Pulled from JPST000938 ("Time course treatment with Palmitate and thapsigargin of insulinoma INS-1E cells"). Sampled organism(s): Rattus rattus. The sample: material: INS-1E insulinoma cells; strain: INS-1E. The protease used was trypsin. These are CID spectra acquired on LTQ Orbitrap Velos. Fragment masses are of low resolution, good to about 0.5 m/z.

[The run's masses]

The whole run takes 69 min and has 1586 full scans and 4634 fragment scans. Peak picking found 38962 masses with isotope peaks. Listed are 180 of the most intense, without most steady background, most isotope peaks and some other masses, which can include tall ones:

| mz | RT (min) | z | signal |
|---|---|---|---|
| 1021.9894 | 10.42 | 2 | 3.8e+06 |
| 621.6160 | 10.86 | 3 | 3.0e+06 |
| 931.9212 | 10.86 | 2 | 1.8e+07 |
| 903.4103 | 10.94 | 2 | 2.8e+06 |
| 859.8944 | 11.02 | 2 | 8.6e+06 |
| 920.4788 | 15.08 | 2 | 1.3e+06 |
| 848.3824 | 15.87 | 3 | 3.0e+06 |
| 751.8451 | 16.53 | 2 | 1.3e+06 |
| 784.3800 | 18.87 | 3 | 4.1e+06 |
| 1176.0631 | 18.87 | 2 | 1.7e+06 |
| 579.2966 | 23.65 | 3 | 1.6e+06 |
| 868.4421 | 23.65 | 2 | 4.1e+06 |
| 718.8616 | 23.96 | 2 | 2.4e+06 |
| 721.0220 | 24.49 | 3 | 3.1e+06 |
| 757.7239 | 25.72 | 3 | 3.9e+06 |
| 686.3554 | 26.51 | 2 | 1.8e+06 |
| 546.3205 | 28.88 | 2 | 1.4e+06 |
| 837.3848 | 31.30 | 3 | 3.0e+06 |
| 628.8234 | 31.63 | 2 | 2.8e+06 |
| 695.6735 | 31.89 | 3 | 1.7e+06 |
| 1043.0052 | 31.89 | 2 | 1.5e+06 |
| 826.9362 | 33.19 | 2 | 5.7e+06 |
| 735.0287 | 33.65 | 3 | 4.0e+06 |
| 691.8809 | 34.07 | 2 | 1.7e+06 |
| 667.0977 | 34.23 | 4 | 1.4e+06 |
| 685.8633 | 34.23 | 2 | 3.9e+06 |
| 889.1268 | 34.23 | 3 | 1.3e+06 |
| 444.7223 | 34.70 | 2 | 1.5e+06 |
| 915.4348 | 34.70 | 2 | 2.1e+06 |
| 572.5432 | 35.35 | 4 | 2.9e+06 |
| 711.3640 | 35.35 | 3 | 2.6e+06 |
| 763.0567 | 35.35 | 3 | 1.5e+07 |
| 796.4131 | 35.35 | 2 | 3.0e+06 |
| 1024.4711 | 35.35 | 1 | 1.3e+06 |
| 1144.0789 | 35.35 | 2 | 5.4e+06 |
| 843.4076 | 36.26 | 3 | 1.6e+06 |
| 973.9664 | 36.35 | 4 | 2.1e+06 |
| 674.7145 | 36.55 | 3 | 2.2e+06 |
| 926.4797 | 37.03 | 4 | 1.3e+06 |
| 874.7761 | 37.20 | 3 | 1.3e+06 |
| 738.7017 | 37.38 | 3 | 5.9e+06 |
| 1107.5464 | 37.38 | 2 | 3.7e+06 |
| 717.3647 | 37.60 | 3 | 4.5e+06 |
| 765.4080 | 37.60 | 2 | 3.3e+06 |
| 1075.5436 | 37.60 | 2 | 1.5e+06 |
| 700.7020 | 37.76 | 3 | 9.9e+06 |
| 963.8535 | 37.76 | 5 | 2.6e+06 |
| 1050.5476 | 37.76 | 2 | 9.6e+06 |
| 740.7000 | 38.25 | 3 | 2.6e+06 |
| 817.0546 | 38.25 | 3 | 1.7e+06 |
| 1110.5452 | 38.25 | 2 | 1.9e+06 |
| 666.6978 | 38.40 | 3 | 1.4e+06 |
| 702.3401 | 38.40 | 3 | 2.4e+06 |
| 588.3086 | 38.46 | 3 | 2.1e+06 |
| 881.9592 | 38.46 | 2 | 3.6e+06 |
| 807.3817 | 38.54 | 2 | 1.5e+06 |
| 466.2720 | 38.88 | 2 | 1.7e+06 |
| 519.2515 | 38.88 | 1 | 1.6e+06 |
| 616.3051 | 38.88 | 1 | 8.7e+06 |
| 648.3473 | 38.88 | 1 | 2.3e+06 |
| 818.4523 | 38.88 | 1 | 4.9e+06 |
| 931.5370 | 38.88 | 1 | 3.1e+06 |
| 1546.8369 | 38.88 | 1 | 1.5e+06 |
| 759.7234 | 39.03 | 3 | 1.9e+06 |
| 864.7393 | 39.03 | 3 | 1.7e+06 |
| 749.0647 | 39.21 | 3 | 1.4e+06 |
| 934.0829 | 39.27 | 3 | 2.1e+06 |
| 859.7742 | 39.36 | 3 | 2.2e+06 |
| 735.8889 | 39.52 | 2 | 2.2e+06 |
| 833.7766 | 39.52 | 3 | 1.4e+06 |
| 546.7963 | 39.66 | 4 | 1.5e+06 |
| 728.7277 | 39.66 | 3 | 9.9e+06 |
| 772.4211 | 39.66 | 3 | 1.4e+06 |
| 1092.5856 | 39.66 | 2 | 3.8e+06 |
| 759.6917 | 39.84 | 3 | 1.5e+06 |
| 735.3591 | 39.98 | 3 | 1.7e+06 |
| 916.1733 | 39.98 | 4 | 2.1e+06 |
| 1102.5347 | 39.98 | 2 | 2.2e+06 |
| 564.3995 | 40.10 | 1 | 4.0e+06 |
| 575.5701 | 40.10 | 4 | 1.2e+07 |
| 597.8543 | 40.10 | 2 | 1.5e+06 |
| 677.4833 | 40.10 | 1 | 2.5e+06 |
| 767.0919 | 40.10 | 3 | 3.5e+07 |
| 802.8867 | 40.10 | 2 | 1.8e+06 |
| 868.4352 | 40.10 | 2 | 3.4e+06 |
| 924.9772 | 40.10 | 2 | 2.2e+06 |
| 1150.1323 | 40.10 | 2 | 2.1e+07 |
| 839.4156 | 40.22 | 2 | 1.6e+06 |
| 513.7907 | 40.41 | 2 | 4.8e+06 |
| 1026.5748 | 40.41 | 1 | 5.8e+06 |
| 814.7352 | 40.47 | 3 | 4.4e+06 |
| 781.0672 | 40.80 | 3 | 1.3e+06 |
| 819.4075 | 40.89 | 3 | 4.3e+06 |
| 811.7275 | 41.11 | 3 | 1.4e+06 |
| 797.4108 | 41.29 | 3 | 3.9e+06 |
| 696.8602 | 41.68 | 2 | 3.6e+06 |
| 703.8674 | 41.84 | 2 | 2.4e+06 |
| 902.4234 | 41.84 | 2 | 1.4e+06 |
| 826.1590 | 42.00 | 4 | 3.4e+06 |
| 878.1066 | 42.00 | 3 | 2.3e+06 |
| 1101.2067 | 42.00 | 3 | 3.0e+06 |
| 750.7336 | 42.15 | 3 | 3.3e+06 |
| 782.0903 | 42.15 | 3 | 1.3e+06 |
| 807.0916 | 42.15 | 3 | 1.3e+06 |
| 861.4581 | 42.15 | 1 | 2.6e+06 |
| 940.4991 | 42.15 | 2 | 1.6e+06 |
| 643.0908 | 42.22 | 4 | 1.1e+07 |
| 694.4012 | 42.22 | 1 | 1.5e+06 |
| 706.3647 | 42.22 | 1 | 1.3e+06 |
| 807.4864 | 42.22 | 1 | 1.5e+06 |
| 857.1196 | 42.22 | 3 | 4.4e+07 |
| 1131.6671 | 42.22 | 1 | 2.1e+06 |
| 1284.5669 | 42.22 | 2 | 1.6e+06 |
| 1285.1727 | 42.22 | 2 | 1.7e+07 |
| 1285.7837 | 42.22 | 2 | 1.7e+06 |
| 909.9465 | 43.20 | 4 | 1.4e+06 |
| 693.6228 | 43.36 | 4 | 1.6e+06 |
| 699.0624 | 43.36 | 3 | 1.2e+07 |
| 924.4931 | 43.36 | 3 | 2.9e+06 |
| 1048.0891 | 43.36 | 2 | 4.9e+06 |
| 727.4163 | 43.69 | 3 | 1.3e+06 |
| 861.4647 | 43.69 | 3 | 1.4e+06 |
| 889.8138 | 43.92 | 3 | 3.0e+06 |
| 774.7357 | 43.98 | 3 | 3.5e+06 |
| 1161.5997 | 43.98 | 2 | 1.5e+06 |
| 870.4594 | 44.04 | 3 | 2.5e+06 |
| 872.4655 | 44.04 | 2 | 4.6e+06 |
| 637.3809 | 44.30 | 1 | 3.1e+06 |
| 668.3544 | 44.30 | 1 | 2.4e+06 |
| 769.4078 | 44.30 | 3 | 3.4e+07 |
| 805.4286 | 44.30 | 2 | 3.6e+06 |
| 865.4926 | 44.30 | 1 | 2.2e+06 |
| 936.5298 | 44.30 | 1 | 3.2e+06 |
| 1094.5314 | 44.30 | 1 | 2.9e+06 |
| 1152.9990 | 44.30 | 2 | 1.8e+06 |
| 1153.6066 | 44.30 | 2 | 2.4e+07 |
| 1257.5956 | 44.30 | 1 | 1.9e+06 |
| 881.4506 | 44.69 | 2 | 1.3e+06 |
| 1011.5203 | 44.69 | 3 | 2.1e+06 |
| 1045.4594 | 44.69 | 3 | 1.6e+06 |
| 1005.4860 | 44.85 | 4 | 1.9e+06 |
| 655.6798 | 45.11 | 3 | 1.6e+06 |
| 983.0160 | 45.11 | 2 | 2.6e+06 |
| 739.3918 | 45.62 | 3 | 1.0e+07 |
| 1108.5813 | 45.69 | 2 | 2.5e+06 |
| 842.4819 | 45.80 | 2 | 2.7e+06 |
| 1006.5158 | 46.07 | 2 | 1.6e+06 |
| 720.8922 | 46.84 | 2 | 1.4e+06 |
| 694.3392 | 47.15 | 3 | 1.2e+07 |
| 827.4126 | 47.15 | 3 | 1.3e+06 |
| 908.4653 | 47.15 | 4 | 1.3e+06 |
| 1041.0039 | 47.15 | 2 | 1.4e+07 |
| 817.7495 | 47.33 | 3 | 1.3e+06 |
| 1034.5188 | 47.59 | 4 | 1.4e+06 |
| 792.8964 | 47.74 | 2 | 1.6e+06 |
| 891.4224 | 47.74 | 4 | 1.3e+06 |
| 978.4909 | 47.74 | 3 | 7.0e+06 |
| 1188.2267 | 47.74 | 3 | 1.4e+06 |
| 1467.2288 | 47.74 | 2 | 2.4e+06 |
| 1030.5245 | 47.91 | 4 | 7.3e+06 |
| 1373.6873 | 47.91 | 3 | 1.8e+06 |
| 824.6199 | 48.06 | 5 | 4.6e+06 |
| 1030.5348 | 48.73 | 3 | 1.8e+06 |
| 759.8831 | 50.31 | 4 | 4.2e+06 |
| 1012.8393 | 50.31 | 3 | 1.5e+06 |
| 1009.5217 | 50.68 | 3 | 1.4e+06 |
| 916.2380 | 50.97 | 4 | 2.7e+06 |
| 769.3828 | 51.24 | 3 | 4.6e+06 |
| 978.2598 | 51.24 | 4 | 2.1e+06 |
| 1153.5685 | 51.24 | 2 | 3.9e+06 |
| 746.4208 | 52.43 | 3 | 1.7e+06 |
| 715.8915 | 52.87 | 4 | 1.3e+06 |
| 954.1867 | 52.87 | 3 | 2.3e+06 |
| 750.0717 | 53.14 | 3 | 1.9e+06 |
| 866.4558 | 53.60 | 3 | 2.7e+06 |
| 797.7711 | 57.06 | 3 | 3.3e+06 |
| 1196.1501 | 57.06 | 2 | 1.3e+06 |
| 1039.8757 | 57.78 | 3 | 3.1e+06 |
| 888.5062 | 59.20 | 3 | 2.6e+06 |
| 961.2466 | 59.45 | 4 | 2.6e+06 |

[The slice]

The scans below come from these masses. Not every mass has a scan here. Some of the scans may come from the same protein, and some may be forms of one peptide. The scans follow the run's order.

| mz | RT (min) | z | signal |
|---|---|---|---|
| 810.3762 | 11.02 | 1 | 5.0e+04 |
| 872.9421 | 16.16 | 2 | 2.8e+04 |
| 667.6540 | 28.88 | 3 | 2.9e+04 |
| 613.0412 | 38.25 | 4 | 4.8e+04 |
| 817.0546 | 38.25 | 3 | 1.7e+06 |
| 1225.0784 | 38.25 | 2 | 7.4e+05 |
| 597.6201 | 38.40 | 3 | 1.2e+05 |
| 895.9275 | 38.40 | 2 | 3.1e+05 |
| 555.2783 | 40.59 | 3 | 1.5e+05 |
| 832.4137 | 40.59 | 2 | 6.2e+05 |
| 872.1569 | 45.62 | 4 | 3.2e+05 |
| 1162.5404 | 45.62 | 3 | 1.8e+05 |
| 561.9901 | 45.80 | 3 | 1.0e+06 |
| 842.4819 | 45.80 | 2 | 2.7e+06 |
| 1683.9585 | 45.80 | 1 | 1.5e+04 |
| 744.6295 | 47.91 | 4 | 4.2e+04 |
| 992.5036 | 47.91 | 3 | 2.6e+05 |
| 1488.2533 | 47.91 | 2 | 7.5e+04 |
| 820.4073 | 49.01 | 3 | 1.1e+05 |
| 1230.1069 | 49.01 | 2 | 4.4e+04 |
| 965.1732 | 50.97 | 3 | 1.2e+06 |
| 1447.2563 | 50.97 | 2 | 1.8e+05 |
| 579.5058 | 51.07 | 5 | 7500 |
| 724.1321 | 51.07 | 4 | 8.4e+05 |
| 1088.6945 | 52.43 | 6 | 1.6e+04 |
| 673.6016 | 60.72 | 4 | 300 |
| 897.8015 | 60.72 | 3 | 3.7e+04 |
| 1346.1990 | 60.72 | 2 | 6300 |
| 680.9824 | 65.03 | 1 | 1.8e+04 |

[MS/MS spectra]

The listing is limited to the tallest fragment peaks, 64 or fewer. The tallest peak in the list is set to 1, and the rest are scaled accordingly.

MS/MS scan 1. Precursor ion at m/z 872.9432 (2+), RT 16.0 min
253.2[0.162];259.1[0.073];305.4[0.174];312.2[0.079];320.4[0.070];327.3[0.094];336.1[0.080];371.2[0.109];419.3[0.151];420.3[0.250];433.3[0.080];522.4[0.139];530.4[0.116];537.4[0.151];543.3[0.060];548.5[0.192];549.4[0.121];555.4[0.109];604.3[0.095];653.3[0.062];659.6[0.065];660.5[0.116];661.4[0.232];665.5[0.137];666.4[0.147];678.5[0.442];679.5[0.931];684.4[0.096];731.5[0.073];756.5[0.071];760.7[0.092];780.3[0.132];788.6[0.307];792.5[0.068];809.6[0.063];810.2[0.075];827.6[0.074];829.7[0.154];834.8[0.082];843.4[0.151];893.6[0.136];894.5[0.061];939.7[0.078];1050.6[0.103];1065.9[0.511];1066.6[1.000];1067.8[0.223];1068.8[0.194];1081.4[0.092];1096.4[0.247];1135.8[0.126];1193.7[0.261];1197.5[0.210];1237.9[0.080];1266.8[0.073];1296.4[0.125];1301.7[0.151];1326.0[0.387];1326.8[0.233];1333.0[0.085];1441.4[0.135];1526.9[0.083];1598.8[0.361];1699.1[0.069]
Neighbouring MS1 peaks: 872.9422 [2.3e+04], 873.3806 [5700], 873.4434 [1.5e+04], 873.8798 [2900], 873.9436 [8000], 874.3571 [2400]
Candidate sequences: {"(+304.21)-DGSDPYEEPK(+304.21)": "95%"}
From: Ethanolamine-phosphate cytidylyltransferase (Pcyt2, O88637, Rattus norvegicus)
Identified fragments:
- y6, 1066.6
- b4, 679.5
- y9, 1326.0
- y4-H2O, 788.6
- b1, 420.3
- b4-H2O, 661.4
- y6 iso1, 1067.8
- b8, 1197.5
- y2, 548.5
- y3-NH3, 660.5
- y2-H2O, 530.4
- b7-H2O, 1050.6
- y1-H2O, 433.3
- b6, 939.7
- a9, 1266.8
- y3-H2O, 659.6

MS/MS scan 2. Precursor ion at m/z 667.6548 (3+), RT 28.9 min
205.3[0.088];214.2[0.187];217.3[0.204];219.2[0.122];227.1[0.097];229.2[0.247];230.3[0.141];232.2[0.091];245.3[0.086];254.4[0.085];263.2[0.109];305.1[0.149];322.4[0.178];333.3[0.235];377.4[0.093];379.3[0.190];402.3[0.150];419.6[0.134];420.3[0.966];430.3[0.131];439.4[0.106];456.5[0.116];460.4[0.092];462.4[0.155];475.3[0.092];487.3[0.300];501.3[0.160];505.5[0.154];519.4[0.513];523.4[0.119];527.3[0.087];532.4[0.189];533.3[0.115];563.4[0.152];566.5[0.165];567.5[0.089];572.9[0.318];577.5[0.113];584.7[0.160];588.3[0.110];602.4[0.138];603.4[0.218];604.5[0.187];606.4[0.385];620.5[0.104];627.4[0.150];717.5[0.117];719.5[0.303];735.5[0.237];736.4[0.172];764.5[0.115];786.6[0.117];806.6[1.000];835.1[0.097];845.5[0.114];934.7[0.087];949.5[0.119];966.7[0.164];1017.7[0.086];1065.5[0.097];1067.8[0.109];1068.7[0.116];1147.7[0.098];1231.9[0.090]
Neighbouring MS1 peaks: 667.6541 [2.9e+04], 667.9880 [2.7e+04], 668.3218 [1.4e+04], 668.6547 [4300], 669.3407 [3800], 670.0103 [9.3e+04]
Candidate sequences: {"(+304.21)-EGDLSQTC(+57.02)ADTVSASR": "99%"}
From: ATR interacting protein (Atrip, M0R950, Rattus norvegicus)
Identified fragments:
- y8 or b5, 806.6
- y4, 420.3
- y5, 519.4
- b3, 606.4
- b4, 719.5
- y7, 735.5
- y3, 333.3
- y9, 966.7
- y4-H2O, 402.3
- y6-H2O, 602.4
- y9-NH3, 949.5
- y7-H2O, 717.5
- y6, 620.5
- b13 2+, 835.1
- b6, 934.7
- b7-H2O, 1017.7
- y2-NH3, 245.3

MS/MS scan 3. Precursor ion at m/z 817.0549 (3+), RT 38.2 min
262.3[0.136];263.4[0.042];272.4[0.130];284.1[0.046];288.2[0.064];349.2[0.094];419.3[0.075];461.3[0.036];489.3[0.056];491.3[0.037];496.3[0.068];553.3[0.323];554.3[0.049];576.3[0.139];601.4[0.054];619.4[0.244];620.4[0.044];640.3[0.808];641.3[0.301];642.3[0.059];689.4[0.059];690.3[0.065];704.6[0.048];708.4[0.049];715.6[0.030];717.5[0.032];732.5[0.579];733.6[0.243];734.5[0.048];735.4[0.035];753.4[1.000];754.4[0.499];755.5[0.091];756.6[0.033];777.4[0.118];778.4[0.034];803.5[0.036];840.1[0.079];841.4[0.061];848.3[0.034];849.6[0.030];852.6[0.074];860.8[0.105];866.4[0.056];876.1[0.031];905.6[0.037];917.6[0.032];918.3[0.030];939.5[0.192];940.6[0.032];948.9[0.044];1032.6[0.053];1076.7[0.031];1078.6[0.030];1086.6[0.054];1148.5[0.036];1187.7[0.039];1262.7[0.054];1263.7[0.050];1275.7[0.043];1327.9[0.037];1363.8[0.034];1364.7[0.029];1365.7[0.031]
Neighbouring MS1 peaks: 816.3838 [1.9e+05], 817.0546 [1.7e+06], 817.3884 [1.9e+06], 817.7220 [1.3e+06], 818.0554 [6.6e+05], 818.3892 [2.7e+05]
Candidate sequences: {"(+304.21)-NSLLAGGDDDTM(+15.99)SVISGM(+15.99)SSR": "99%"}
From: Cohesin subunit SA (Stag2, A0A0G2K4D9, Rattus norvegicus)
Identified fragments:
- y7, 753.4
- y6, 640.3
- b4, 732.5
- y7 iso1, 754.4
- y5, 553.3
- y6 iso1, 641.3
- b3, 619.4
- b4 iso1, 733.6
- y9, 939.5
- y2, 262.3
- b6, 860.8
- y3, 349.2
- b1, 419.3
- y4, 496.3
- b2-NH3, 489.3
- b10, 1262.7
- y10, 1086.6
- b3-H2O, 601.4
- b8, 1032.6
- b10 iso1, 1263.7
- y5 iso1, 554.3
- b3 iso1, 620.4
- y11, 1187.7
- b15 2+, 905.6
- b5, 803.5
- b11, 1363.8
- b7, 917.6
- y9 iso1, 940.6
- b11 iso1, 1364.7

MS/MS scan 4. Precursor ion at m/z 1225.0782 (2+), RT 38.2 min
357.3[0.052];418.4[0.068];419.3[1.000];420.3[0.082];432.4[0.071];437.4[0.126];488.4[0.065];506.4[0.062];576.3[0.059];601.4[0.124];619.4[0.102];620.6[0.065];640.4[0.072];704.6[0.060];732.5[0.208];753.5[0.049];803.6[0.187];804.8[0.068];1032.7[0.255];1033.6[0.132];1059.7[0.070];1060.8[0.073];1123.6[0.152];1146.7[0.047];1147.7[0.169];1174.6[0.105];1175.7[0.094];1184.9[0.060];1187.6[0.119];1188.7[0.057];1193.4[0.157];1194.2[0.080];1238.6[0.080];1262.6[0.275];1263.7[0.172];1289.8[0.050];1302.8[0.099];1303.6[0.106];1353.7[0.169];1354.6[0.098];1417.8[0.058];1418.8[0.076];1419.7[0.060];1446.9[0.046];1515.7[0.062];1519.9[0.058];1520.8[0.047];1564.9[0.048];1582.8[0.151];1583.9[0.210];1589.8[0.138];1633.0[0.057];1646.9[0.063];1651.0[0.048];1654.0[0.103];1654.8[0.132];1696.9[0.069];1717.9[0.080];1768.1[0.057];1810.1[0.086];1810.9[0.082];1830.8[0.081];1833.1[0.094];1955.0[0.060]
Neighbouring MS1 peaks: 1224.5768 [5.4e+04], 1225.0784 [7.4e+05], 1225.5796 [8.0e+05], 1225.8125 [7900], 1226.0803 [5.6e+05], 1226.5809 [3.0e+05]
Same neutral mass as scan 3, in a different charge state and at about the same time. Recurring here: that scan's b3, b4, b5, b8, b10, y6, y7 and y11.
Candidate sequences: {"(+304.21)-NSLLAGGDDDTM(+15.99)SVISGM(+15.99)SSR": "99%"}
From: Cohesin subunit SA (Stag2, A0A0G2K4D9, Rattus norvegicus)
Identified fragments:
- b1, 419.3
- b10, 1262.6
- b8, 1032.7
- b4, 732.5
- b5, 803.6
- b10 iso1, 1263.7
- b9, 1147.7
- y15, 1589.8
- b8 iso1, 1033.6
- b3-H2O, 601.4
- y11, 1187.6
- b3, 619.4
- y12, 1302.8
- b15, 1810.1
- b1 iso1, 420.3
- b15 iso1, 1810.9
- y18, 1830.8
- y17, 1717.9
- y6, 640.4
- b14, 1696.9
- b2-H2O, 488.4
- b2, 506.4
- y14-NH3, 1515.7
- a4, 704.6
- y13, 1417.8
- y11 iso1, 1188.7
- y7, 753.5

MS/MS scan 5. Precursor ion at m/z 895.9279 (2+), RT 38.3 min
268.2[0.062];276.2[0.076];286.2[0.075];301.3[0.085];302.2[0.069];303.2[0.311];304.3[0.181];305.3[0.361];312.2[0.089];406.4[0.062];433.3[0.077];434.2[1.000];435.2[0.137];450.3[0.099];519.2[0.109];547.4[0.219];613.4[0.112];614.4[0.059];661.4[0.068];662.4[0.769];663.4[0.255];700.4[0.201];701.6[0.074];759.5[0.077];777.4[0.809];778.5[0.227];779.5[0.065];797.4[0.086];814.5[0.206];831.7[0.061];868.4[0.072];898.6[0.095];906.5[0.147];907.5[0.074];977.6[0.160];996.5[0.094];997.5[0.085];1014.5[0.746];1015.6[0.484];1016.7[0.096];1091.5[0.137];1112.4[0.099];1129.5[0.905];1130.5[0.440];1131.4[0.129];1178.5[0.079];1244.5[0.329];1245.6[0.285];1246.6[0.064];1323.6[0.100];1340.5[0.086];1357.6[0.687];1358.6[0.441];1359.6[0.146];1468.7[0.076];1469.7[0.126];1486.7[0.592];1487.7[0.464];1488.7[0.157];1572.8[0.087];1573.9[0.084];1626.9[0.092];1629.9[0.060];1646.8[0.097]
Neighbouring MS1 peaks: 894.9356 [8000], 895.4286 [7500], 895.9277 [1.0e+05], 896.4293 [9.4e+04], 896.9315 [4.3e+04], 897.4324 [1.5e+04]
Candidate sequences: {"(+304.21)-EIDDEANSYFQR": "99%"}
From: CCR4-NOT transcription complex, subunit 1 (Cnot1, G3V7M0, Rattus norvegicus)
Identified fragments:
- b1, 434.2
- y9, 1129.5
- b4, 777.4
- b3, 662.4
- y8, 1014.5
- y11, 1357.6
- y8 iso1, 1015.6
- y11 iso1, 1358.6
- y9 iso1, 1130.5
- y10, 1244.5
- y2, 303.2
- y10 iso1, 1245.6
- b3 iso1, 663.4
- b4 iso1, 778.5
- b2, 547.4
- y6, 814.5
- y5, 700.4
- b6, 977.6
- b10, 1488.7
- b5, 906.5
- b1 iso1, 435.2
- b7, 1091.5
- y4, 613.4
- b9-H2O, 1323.6
- y3, 450.3
- y9-NH3, 1112.4
- y8-H2O, 996.5
- y11-NH3, 1340.5
- y6-NH3, 797.4
- b8, 1178.5
- y3-NH3, 433.3
- b4-H2O, 759.5
- y2-NH3, 286.2
- b5 iso1, 907.5
- y5 iso1, 701.6
- y7-NH3, 868.4
- a1, 406.4
- y4 iso1, 614.4

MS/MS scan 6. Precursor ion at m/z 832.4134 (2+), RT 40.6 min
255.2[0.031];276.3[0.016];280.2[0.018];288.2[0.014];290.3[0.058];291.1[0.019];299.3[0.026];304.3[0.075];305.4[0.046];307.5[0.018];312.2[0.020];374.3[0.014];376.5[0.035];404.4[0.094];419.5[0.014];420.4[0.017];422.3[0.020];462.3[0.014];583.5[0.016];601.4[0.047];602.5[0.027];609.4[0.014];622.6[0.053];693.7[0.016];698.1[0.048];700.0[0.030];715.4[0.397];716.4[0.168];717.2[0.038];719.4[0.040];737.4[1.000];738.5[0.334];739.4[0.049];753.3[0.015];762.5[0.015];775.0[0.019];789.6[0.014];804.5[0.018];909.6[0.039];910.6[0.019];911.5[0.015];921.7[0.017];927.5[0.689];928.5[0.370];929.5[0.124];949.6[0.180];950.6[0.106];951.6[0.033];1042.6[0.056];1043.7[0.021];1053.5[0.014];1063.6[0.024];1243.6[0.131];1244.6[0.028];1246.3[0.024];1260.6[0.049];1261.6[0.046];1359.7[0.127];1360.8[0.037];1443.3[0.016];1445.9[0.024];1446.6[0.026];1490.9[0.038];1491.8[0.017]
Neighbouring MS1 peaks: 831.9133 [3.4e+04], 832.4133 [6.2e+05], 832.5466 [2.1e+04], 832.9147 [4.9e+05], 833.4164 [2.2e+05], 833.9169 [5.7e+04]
Candidate sequences: {"(+304.21)-VW(+31.99)DPDNPLTDR": "90%"}
From: Metastasis-associated gene family, member 2 (Mta2, B2GV01, Rattus norvegicus)
Identified fragments:
- b3, 737.4
- y8, 927.5
- y6, 715.4
- y8 iso1, 928.5
- b3 iso1, 738.5
- b5, 949.6
- y6 iso1, 716.4
- y10-NH3, 1243.6
- b5 iso1, 950.6
- b1, 404.4
- y2, 290.3
- y9, 1042.6
- b2, 622.6
- y10, 1260.6
- y5, 601.4
- y10 iso1, 1261.6
- b3-H2O, 719.4
- y8-H2O, 909.6
- a1, 376.5
- y10-NH3 iso1, 1244.6
- b6, 1063.6
- y9 iso1, 1043.7
- y5-H2O, 583.5

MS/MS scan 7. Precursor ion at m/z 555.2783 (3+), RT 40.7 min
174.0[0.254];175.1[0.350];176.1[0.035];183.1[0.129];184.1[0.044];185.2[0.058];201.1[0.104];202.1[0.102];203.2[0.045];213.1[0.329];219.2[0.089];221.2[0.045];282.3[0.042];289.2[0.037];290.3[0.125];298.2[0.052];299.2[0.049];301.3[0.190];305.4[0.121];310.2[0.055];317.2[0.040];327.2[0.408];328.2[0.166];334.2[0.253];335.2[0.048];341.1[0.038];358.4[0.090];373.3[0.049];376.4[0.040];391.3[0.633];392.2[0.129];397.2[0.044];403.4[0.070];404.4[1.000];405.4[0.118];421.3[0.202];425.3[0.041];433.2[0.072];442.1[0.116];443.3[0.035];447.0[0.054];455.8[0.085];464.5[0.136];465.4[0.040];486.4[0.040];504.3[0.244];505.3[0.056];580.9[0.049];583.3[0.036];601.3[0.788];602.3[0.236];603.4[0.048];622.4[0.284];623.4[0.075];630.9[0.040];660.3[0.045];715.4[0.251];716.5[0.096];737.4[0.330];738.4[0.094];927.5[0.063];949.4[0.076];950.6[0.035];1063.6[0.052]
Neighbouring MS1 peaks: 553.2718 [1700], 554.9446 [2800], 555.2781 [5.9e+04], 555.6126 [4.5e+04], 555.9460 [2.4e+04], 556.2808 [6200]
Same neutral mass as scan 6, at another charge and at about the same time. Shared peaks include that scan's b2, b3, b5, b6, y2, y5, y6 and y8.
Candidate sequences: {"(+304.21)-VW(+31.99)DPDNPLTDR": "90%"}
From: Metastasis-associated gene family, member 2 (Mta2, B2GV01, Rattus norvegicus)
Identified fragments:
- b1, 404.4
- y5, 601.3
- y3, 391.3
- y1, 175.1
- b3, 737.4
- b2, 622.4
- y6, 715.4
- y4, 504.3
- y5 iso1, 602.3
- y5 2+, 301.3
- y8 2+, 464.5
- y3 iso1, 392.2
- y2, 290.3
- b1 iso1, 405.4
- y6 iso1, 716.5
- b3 iso1, 738.4
- y6 2+, 358.4
- b5, 949.4
- b2 iso1, 623.4
- y8, 927.5
- y4 iso1, 505.3
- b6, 1063.6
- y3-H2O, 373.3
- b7 2+, 580.9
- y10 2+, 630.9
- a1, 376.4
- b5 iso1, 950.6

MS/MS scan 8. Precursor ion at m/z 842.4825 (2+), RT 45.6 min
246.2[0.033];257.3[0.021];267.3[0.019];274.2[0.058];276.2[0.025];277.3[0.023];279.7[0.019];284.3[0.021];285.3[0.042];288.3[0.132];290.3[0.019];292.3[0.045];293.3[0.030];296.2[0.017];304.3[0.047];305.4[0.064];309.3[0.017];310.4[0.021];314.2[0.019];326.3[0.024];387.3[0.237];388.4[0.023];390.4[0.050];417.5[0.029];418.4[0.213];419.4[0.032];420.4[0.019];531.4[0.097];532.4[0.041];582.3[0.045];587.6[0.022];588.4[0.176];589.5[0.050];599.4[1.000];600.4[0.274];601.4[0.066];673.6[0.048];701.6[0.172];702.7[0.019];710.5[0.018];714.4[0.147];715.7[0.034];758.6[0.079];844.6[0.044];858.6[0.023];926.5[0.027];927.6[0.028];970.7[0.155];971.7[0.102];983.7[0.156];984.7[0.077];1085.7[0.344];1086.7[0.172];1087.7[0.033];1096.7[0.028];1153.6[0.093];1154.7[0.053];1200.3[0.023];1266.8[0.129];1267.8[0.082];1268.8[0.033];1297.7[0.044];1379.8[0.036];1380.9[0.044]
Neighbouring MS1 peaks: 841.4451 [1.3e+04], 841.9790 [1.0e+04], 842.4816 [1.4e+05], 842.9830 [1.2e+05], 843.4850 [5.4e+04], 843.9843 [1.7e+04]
Candidate sequences: {"(+304.21)-ILGIGPDDPDLVR": "99%"}
From: Lanosterol synthase (Lss, P48450, Rattus norvegicus)
Identified fragments:
- y5, 599.4
- b8, 1085.7
- y5 iso1, 600.4
- y3, 387.3
- b1, 418.4
- b3, 588.4
- b4, 701.6
- b8 iso1, 1086.7
- y9, 983.7
- b7, 970.7
- y6, 714.4
- y12, 1266.8
- b7 iso1, 971.7
- b2, 531.4
- y11, 1153.6
- y12 iso1, 1267.8
- b5, 758.6
- y9 iso1, 984.7
- y2, 274.2
- a1, 390.4
- b3 iso1, 589.5
- a4, 673.6
- y5-NH3, 582.3
- b10, 1297.7
- b2 iso1, 532.4
- b1 iso1, 419.4
- y10, 1096.7
- y8, 926.5
- y3 iso1, 388.4
- y2-NH3, 257.3
- b4 iso1, 702.7

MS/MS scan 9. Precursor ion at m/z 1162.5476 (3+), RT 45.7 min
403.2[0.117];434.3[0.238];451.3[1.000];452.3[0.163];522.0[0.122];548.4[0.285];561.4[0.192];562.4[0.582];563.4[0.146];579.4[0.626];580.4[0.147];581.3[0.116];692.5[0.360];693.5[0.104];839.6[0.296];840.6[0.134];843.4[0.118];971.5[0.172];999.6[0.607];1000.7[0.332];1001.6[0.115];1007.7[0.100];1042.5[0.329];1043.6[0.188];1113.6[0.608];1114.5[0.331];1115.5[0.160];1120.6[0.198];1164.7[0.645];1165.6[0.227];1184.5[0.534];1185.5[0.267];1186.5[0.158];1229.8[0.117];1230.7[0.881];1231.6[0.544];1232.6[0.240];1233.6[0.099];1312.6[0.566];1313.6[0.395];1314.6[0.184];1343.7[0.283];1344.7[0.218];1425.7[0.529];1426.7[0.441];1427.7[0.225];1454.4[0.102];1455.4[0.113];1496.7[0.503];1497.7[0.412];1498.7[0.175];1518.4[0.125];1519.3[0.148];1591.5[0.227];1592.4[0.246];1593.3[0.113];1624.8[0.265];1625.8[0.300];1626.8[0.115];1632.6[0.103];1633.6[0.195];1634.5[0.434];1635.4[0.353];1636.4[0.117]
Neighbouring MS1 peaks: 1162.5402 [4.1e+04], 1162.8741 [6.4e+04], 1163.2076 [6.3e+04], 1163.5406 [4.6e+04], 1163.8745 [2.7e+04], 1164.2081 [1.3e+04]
Candidate sequences: {"(+304.21)-EM(+15.99)M(+15.99)DQAAAQLAQDNC(+57.02)ELAC(+57.02)C(+57.02)FIQK(+304.21)": "90%"}
From: CCR4-NOT transcription complex, subunit 1 (Cnot1, G3V7M0, Rattus norvegicus)
Identified fragments:
- y1, 451.3
- y7, 1230.7
- y2, 579.4
- b7, 1113.6
- y5, 999.6
- y2-NH3, 562.4
- b9, 1312.6
- y7 iso1, 1231.6
- b8, 1184.5
- b10, 1425.7
- b11, 1496.7
- b10 iso1, 1426.7
- b11 iso1, 1497.7
- b9 iso1, 1313.6
- y3, 692.5
- y5 iso1, 1000.7
- b7 iso1, 1114.5
- b6, 1042.5
- b12 iso1, 1625.8
- y4, 839.6
- y8, 1343.7
- b8 iso1, 1185.5
- b12, 1624.8
- b1, 434.3
- y8 iso1, 1344.7
- y2-H2O, 561.4
- b6 iso1, 1043.6
- b5, 971.5
- y1 iso1, 452.3
- y2 iso1, 580.4
- y2-NH3 iso1, 563.4
- y4 iso1, 840.6
- b23 2+ or y23-NH3 2+, 1518.4
- b6 2+, 522.0
- b4, 843.4
- y3 iso1, 693.5
- b22 2+, 1454.4
- b15 2+, 1007.7

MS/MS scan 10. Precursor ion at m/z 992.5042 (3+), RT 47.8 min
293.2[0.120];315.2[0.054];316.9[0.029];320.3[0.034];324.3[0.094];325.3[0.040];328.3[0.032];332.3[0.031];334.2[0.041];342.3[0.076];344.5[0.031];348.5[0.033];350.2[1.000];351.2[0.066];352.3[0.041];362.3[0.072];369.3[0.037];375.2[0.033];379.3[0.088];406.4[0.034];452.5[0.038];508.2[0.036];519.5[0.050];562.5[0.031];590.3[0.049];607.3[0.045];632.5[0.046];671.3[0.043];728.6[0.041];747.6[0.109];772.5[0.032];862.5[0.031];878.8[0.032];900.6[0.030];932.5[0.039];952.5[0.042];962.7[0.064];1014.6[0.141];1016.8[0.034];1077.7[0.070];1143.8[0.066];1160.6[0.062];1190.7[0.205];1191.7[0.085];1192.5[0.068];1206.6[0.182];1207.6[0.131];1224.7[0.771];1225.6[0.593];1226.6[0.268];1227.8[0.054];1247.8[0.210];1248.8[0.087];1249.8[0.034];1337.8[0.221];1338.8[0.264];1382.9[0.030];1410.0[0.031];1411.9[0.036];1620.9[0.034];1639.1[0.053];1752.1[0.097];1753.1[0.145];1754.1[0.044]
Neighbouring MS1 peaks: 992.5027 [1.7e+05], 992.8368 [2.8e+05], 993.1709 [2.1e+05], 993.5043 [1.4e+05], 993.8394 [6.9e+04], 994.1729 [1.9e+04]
Candidate sequences: {"(+304.21)-TIIDNTDLGYEVLPINTQYEGM(+15.99)R": "99%"}
From: Mitochondrial outer membrane protein SLC25A46 (Slc25a46, Q5EB62, Rattus norvegicus)
Identified fragments:
- y10, 1224.7
- y10 iso1, 1225.6
- y11, 1337.8
- b9, 1247.8
- b8, 1190.7
- y10-H2O, 1206.6
- y8, 1014.6
- b4, 747.6
- b13, 1752.1
- y3, 379.3
- b9 iso1, 1248.8
- b8 iso1, 1191.7
- y3-NH3, 362.3
- b7, 1077.7
- b6, 962.7
- b2, 519.5
- b3, 632.5
- y5, 671.3
- b12-H2O, 1620.9
- b1, 406.4
- a10, 1382.9
- y7, 900.6

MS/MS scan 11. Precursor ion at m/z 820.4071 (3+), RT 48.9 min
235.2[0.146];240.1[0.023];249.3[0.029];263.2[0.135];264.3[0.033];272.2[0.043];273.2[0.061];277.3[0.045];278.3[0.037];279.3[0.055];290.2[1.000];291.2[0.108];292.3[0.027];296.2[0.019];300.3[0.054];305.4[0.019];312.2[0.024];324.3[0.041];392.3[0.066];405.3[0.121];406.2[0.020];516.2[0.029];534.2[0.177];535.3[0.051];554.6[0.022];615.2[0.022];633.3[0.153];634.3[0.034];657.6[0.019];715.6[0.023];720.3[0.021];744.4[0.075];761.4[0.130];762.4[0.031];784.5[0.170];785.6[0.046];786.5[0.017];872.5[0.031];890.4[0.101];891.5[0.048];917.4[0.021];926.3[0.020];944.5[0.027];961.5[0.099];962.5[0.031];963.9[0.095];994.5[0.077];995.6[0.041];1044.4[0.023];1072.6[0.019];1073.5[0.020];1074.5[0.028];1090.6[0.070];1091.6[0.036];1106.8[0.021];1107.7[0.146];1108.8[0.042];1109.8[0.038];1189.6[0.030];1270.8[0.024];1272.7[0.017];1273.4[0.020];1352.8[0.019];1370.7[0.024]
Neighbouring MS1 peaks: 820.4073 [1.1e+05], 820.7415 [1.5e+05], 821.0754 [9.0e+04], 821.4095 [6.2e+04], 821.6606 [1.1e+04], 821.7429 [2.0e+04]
Candidate sequences: {"(+304.21)-QM(+15.99)GFPLIYVEAEQVEDDR": "99%"}
From: Aminopeptidase (Npepps, F1M9V7, Rattus norvegicus)
Identified fragments:
- y2, 290.2
- y4, 534.2
- b4, 784.5
- y5, 633.3
- b7, 1107.7
- y6, 761.4
- y3, 405.3
- y7, 890.4
- y8, 961.5
- b14 2+, 963.9
- b6, 994.5
- y6-NH3, 744.4
- y9, 1090.6
- y2-NH3, 273.2
- y4 iso1, 535.3
- y7 iso1, 891.5
- y2-H2O, 272.2
- b7 iso1, 1108.8
- b6 iso1, 995.6
- y9 iso1, 1091.6
- y5 iso1, 634.3
- y6 iso1, 762.4
- y7-H2O, 872.5
- y8 iso1, 962.5
- y10, 1189.6
- y4-H2O, 516.2
- y8-NH3, 944.5
- b8, 1270.8
- y9-NH3, 1073.5
- y3 iso1, 406.2

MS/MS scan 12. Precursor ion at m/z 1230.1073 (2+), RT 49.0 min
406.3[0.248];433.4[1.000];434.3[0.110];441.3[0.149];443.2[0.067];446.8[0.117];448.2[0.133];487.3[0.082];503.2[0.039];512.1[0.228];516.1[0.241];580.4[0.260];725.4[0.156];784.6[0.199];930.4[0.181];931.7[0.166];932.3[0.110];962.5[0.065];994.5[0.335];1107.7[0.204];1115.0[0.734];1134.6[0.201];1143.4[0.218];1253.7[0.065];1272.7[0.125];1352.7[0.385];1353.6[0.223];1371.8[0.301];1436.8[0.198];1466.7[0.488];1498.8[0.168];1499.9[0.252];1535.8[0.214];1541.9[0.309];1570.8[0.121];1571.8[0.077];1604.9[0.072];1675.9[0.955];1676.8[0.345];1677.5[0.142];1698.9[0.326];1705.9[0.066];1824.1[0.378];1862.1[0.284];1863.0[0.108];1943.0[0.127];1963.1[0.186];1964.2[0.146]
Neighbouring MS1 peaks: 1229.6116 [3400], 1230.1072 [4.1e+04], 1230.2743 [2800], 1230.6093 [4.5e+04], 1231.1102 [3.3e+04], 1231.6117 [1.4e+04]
The same neutral mass as scan 11, in a different charge state and at about the same time. The peaks in common include scan 11's b4, b6 and b7.
Candidate sequences: {"(+304.21)-QM(+15.99)GFPLIYVEAEQVEDDR": "90%"}
From: Aminopeptidase (Npepps, F1M9V7, Rattus norvegicus)
Identified fragments:
- b1, 433.4
- y14, 1675.9
- y11, 1352.7
- y14 iso1, 1676.8
- b6, 994.5
- b12, 1698.9
- a11, 1541.9
- b2, 580.4
- y11 iso1, 1353.6
- b7, 1107.7
- b4, 784.6
- b10, 1498.8
- y16-H2O 2+, 931.7
- b1 iso1, 434.3
- b8-NH3, 1253.7

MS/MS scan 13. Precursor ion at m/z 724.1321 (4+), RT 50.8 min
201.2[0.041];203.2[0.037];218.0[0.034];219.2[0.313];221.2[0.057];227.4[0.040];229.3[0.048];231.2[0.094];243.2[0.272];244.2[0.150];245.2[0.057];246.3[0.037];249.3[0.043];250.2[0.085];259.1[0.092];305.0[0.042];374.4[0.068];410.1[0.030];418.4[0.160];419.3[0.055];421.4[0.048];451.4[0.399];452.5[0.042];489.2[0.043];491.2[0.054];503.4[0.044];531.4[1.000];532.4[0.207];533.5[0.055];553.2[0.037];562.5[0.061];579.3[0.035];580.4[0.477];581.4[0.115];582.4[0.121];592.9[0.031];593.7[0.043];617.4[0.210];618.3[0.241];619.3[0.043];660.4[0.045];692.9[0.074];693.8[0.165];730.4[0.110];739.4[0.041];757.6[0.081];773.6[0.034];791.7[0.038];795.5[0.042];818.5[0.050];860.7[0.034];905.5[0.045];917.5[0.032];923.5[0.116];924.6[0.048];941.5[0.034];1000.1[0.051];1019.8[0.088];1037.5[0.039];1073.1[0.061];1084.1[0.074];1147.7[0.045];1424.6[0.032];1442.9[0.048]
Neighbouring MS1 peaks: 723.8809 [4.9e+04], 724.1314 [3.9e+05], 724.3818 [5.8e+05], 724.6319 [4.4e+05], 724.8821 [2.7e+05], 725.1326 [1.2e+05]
Candidate sequences: {"(+304.21)-LIPEM(+15.99)DQIFTDVEM(+15.99)TTLEK(+304.21)": "90%"}
From: Hypoxia up-regulated protein 1 (Hyou1, Q63617, Rattus norvegicus)
Identified fragments:
- b2, 531.4
- y2, 580.4
- y1, 451.4
- b2 iso1, 532.4
- y9 2+ or y3, 693.8
- b1, 418.4
- y2 iso1, 581.4
- b6, 1019.8
- b4, 757.6
- y2-H2O, 562.5
- b1 iso1, 419.3
- b14 2+, 1000.1
- b7, 1147.7
- y1 iso1, 452.5

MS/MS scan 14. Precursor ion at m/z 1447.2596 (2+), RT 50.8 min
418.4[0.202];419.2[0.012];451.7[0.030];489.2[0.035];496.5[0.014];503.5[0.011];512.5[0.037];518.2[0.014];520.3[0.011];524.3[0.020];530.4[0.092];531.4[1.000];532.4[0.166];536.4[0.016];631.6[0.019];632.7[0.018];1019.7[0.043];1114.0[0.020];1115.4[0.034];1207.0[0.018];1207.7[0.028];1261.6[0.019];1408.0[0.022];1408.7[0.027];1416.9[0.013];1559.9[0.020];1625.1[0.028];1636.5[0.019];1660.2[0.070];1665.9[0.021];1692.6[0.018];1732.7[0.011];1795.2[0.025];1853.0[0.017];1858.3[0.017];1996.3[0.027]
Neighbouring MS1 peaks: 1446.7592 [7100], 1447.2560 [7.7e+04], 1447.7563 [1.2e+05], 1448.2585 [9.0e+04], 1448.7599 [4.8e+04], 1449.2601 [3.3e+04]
Same neutral mass as scan 13, at another charge and at about the same time. The peaks in common include that scan's b1, b2, b6 and y1.
Candidate sequences: {"(+304.21)-LIPEM(+15.99)DQIFTDVEM(+15.99)TTLEK(+304.21)": "90%"}
From: Hypoxia up-regulated protein 1 (Hyou1, Q63617, Rattus norvegicus)
Identified fragments:
- b2, 531.4
- b1, 418.4
- b2 iso1, 532.4
- b6, 1019.7
- y1, 451.7
- b9, 1408.0
- a2, 503.5

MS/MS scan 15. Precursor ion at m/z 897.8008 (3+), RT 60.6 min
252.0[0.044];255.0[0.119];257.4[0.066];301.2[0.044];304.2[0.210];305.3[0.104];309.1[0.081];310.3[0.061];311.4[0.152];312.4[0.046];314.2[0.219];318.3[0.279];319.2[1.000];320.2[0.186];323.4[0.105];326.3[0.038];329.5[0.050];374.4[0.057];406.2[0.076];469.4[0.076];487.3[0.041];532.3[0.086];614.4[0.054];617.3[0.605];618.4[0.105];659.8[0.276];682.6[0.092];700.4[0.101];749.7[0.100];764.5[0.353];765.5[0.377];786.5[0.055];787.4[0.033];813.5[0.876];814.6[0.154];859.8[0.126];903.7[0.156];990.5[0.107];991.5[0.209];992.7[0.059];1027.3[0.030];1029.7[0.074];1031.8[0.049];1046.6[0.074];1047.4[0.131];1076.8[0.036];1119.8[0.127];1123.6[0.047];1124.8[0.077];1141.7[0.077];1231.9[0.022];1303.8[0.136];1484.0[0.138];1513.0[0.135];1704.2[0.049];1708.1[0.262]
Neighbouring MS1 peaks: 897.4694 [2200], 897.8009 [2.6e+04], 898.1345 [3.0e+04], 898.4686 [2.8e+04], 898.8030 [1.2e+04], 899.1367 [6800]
Candidate sequences: {"(+42.01)-M(+15.99)EPAGLEQILK(+304.21)ELLM(+15.99)PDTER": "90%"}
From: Importin 4 (Predicted), isoform CRA_b (Ipo4, A6KH24, Rattus norvegicus)
Identified fragments:
- b2, 319.2
- y5, 617.3
- y6, 764.5
- y2, 304.2
- y9, 1119.8
- y8, 990.5
- y5 iso1, 618.4
- y5 2+, 309.1
- b7, 786.5
- b10-NH3, 1123.6
- b2-H2O, 301.2
- b4, 487.3
- b7 iso1, 787.4

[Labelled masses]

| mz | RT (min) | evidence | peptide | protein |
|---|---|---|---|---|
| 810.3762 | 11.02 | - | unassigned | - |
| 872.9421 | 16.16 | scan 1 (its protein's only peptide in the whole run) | (+304.21)-DGSDPYEEPK(+304.21) | Pcyt2 (rests on one peptide) |
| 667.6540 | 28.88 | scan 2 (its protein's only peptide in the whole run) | (+304.21)-EGDLSQTC(+57.02)ADTVSASR | Atrip (rests on one peptide) |
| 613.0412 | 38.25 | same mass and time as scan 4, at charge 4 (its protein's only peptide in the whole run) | (+304.21)-NSLLAGGDDDTM(+15.99)SVISGM(+15.99)SSR | Stag2 (rests on one peptide) |
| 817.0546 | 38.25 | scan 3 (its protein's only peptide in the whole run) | (+304.21)-NSLLAGGDDDTM(+15.99)SVISGM(+15.99)SSR | Stag2 (rests on one peptide) |
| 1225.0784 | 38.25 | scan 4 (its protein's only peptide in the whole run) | (+304.21)-NSLLAGGDDDTM(+15.99)SVISGM(+15.99)SSR | Stag2 (rests on one peptide) |
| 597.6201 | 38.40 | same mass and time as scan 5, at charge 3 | (+304.21)-EIDDEANSYFQR | Cnot1 |
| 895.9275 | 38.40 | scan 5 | (+304.21)-EIDDEANSYFQR | Cnot1 |
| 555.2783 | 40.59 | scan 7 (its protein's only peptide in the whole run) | (+304.21)-VW(+31.99)DPDNPLTDR | Mta2 (rests on one peptide) |
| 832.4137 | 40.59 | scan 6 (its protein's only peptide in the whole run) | (+304.21)-VW(+31.99)DPDNPLTDR | Mta2 (rests on one peptide) |
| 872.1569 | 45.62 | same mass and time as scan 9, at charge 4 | (+304.21)-EM(+15.99)M(+15.99)DQAAAQLAQDNC(+57.02)ELAC(+57.02)C(+57.02)FIQK(+304.21) | Cnot1 |
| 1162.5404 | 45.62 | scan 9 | (+304.21)-EM(+15.99)M(+15.99)DQAAAQLAQDNC(+57.02)ELAC(+57.02)C(+57.02)FIQK(+304.21) | Cnot1 |
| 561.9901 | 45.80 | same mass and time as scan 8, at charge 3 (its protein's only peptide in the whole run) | (+304.21)-ILGIGPDDPDLVR | Lss (rests on one peptide) |
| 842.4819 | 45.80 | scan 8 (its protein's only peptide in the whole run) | (+304.21)-ILGIGPDDPDLVR | Lss (rests on one peptide) |
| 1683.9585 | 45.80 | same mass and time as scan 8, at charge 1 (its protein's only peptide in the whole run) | (+304.21)-ILGIGPDDPDLVR | Lss (rests on one peptide) |
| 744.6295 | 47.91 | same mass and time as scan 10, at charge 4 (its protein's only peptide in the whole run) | (+304.21)-TIIDNTDLGYEVLPINTQYEGM(+15.99)R | Slc25a46 (rests on one peptide) |
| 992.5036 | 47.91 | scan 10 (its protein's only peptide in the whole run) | (+304.21)-TIIDNTDLGYEVLPINTQYEGM(+15.99)R | Slc25a46 (rests on one peptide) |
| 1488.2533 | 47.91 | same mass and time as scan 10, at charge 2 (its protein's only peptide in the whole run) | (+304.21)-TIIDNTDLGYEVLPINTQYEGM(+15.99)R | Slc25a46 (rests on one peptide) |
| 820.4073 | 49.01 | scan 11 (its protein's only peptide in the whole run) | (+304.21)-QM(+15.99)GFPLIYVEAEQVEDDR | Npepps (rests on one peptide) |
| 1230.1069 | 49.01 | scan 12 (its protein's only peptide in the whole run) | (+304.21)-QM(+15.99)GFPLIYVEAEQVEDDR | Npepps (rests on one peptide) |
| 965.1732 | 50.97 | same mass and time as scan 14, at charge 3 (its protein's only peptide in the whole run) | (+304.21)-LIPEM(+15.99)DQIFTDVEM(+15.99)TTLEK(+304.21) | Hyou1 (rests on one peptide) |
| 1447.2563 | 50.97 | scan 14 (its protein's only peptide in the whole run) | (+304.21)-LIPEM(+15.99)DQIFTDVEM(+15.99)TTLEK(+304.21) | Hyou1 (rests on one peptide) |
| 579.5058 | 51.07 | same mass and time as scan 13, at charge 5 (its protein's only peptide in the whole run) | (+304.21)-LIPEM(+15.99)DQIFTDVEM(+15.99)TTLEK(+304.21) | Hyou1 (rests on one peptide) |
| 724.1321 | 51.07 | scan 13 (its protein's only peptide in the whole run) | (+304.21)-LIPEM(+15.99)DQIFTDVEM(+15.99)TTLEK(+304.21) | Hyou1 (rests on one peptide) |
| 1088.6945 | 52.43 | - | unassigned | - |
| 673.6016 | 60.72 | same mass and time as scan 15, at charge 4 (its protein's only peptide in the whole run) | (+42.01)-M(+15.99)EPAGLEQILK(+304.21)ELLM(+15.99)PDTER | Ipo4 (rests on one peptide) |
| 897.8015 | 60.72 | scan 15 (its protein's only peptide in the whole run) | (+42.01)-M(+15.99)EPAGLEQILK(+304.21)ELLM(+15.99)PDTER | Ipo4 (rests on one peptide) |
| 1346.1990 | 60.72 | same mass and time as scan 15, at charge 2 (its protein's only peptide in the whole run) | (+42.01)-M(+15.99)EPAGLEQILK(+304.21)ELLM(+15.99)PDTER | Ipo4 (rests on one peptide) |
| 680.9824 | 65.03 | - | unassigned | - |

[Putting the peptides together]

- Scans 5 and 9: 2 peptides of CCR4-NOT transcription complex, subunit 1 (Cnot1, G3V7M0, Rattus norvegicus). These scans cover residues 843-854 and 1486-1509 of its 2376 residues.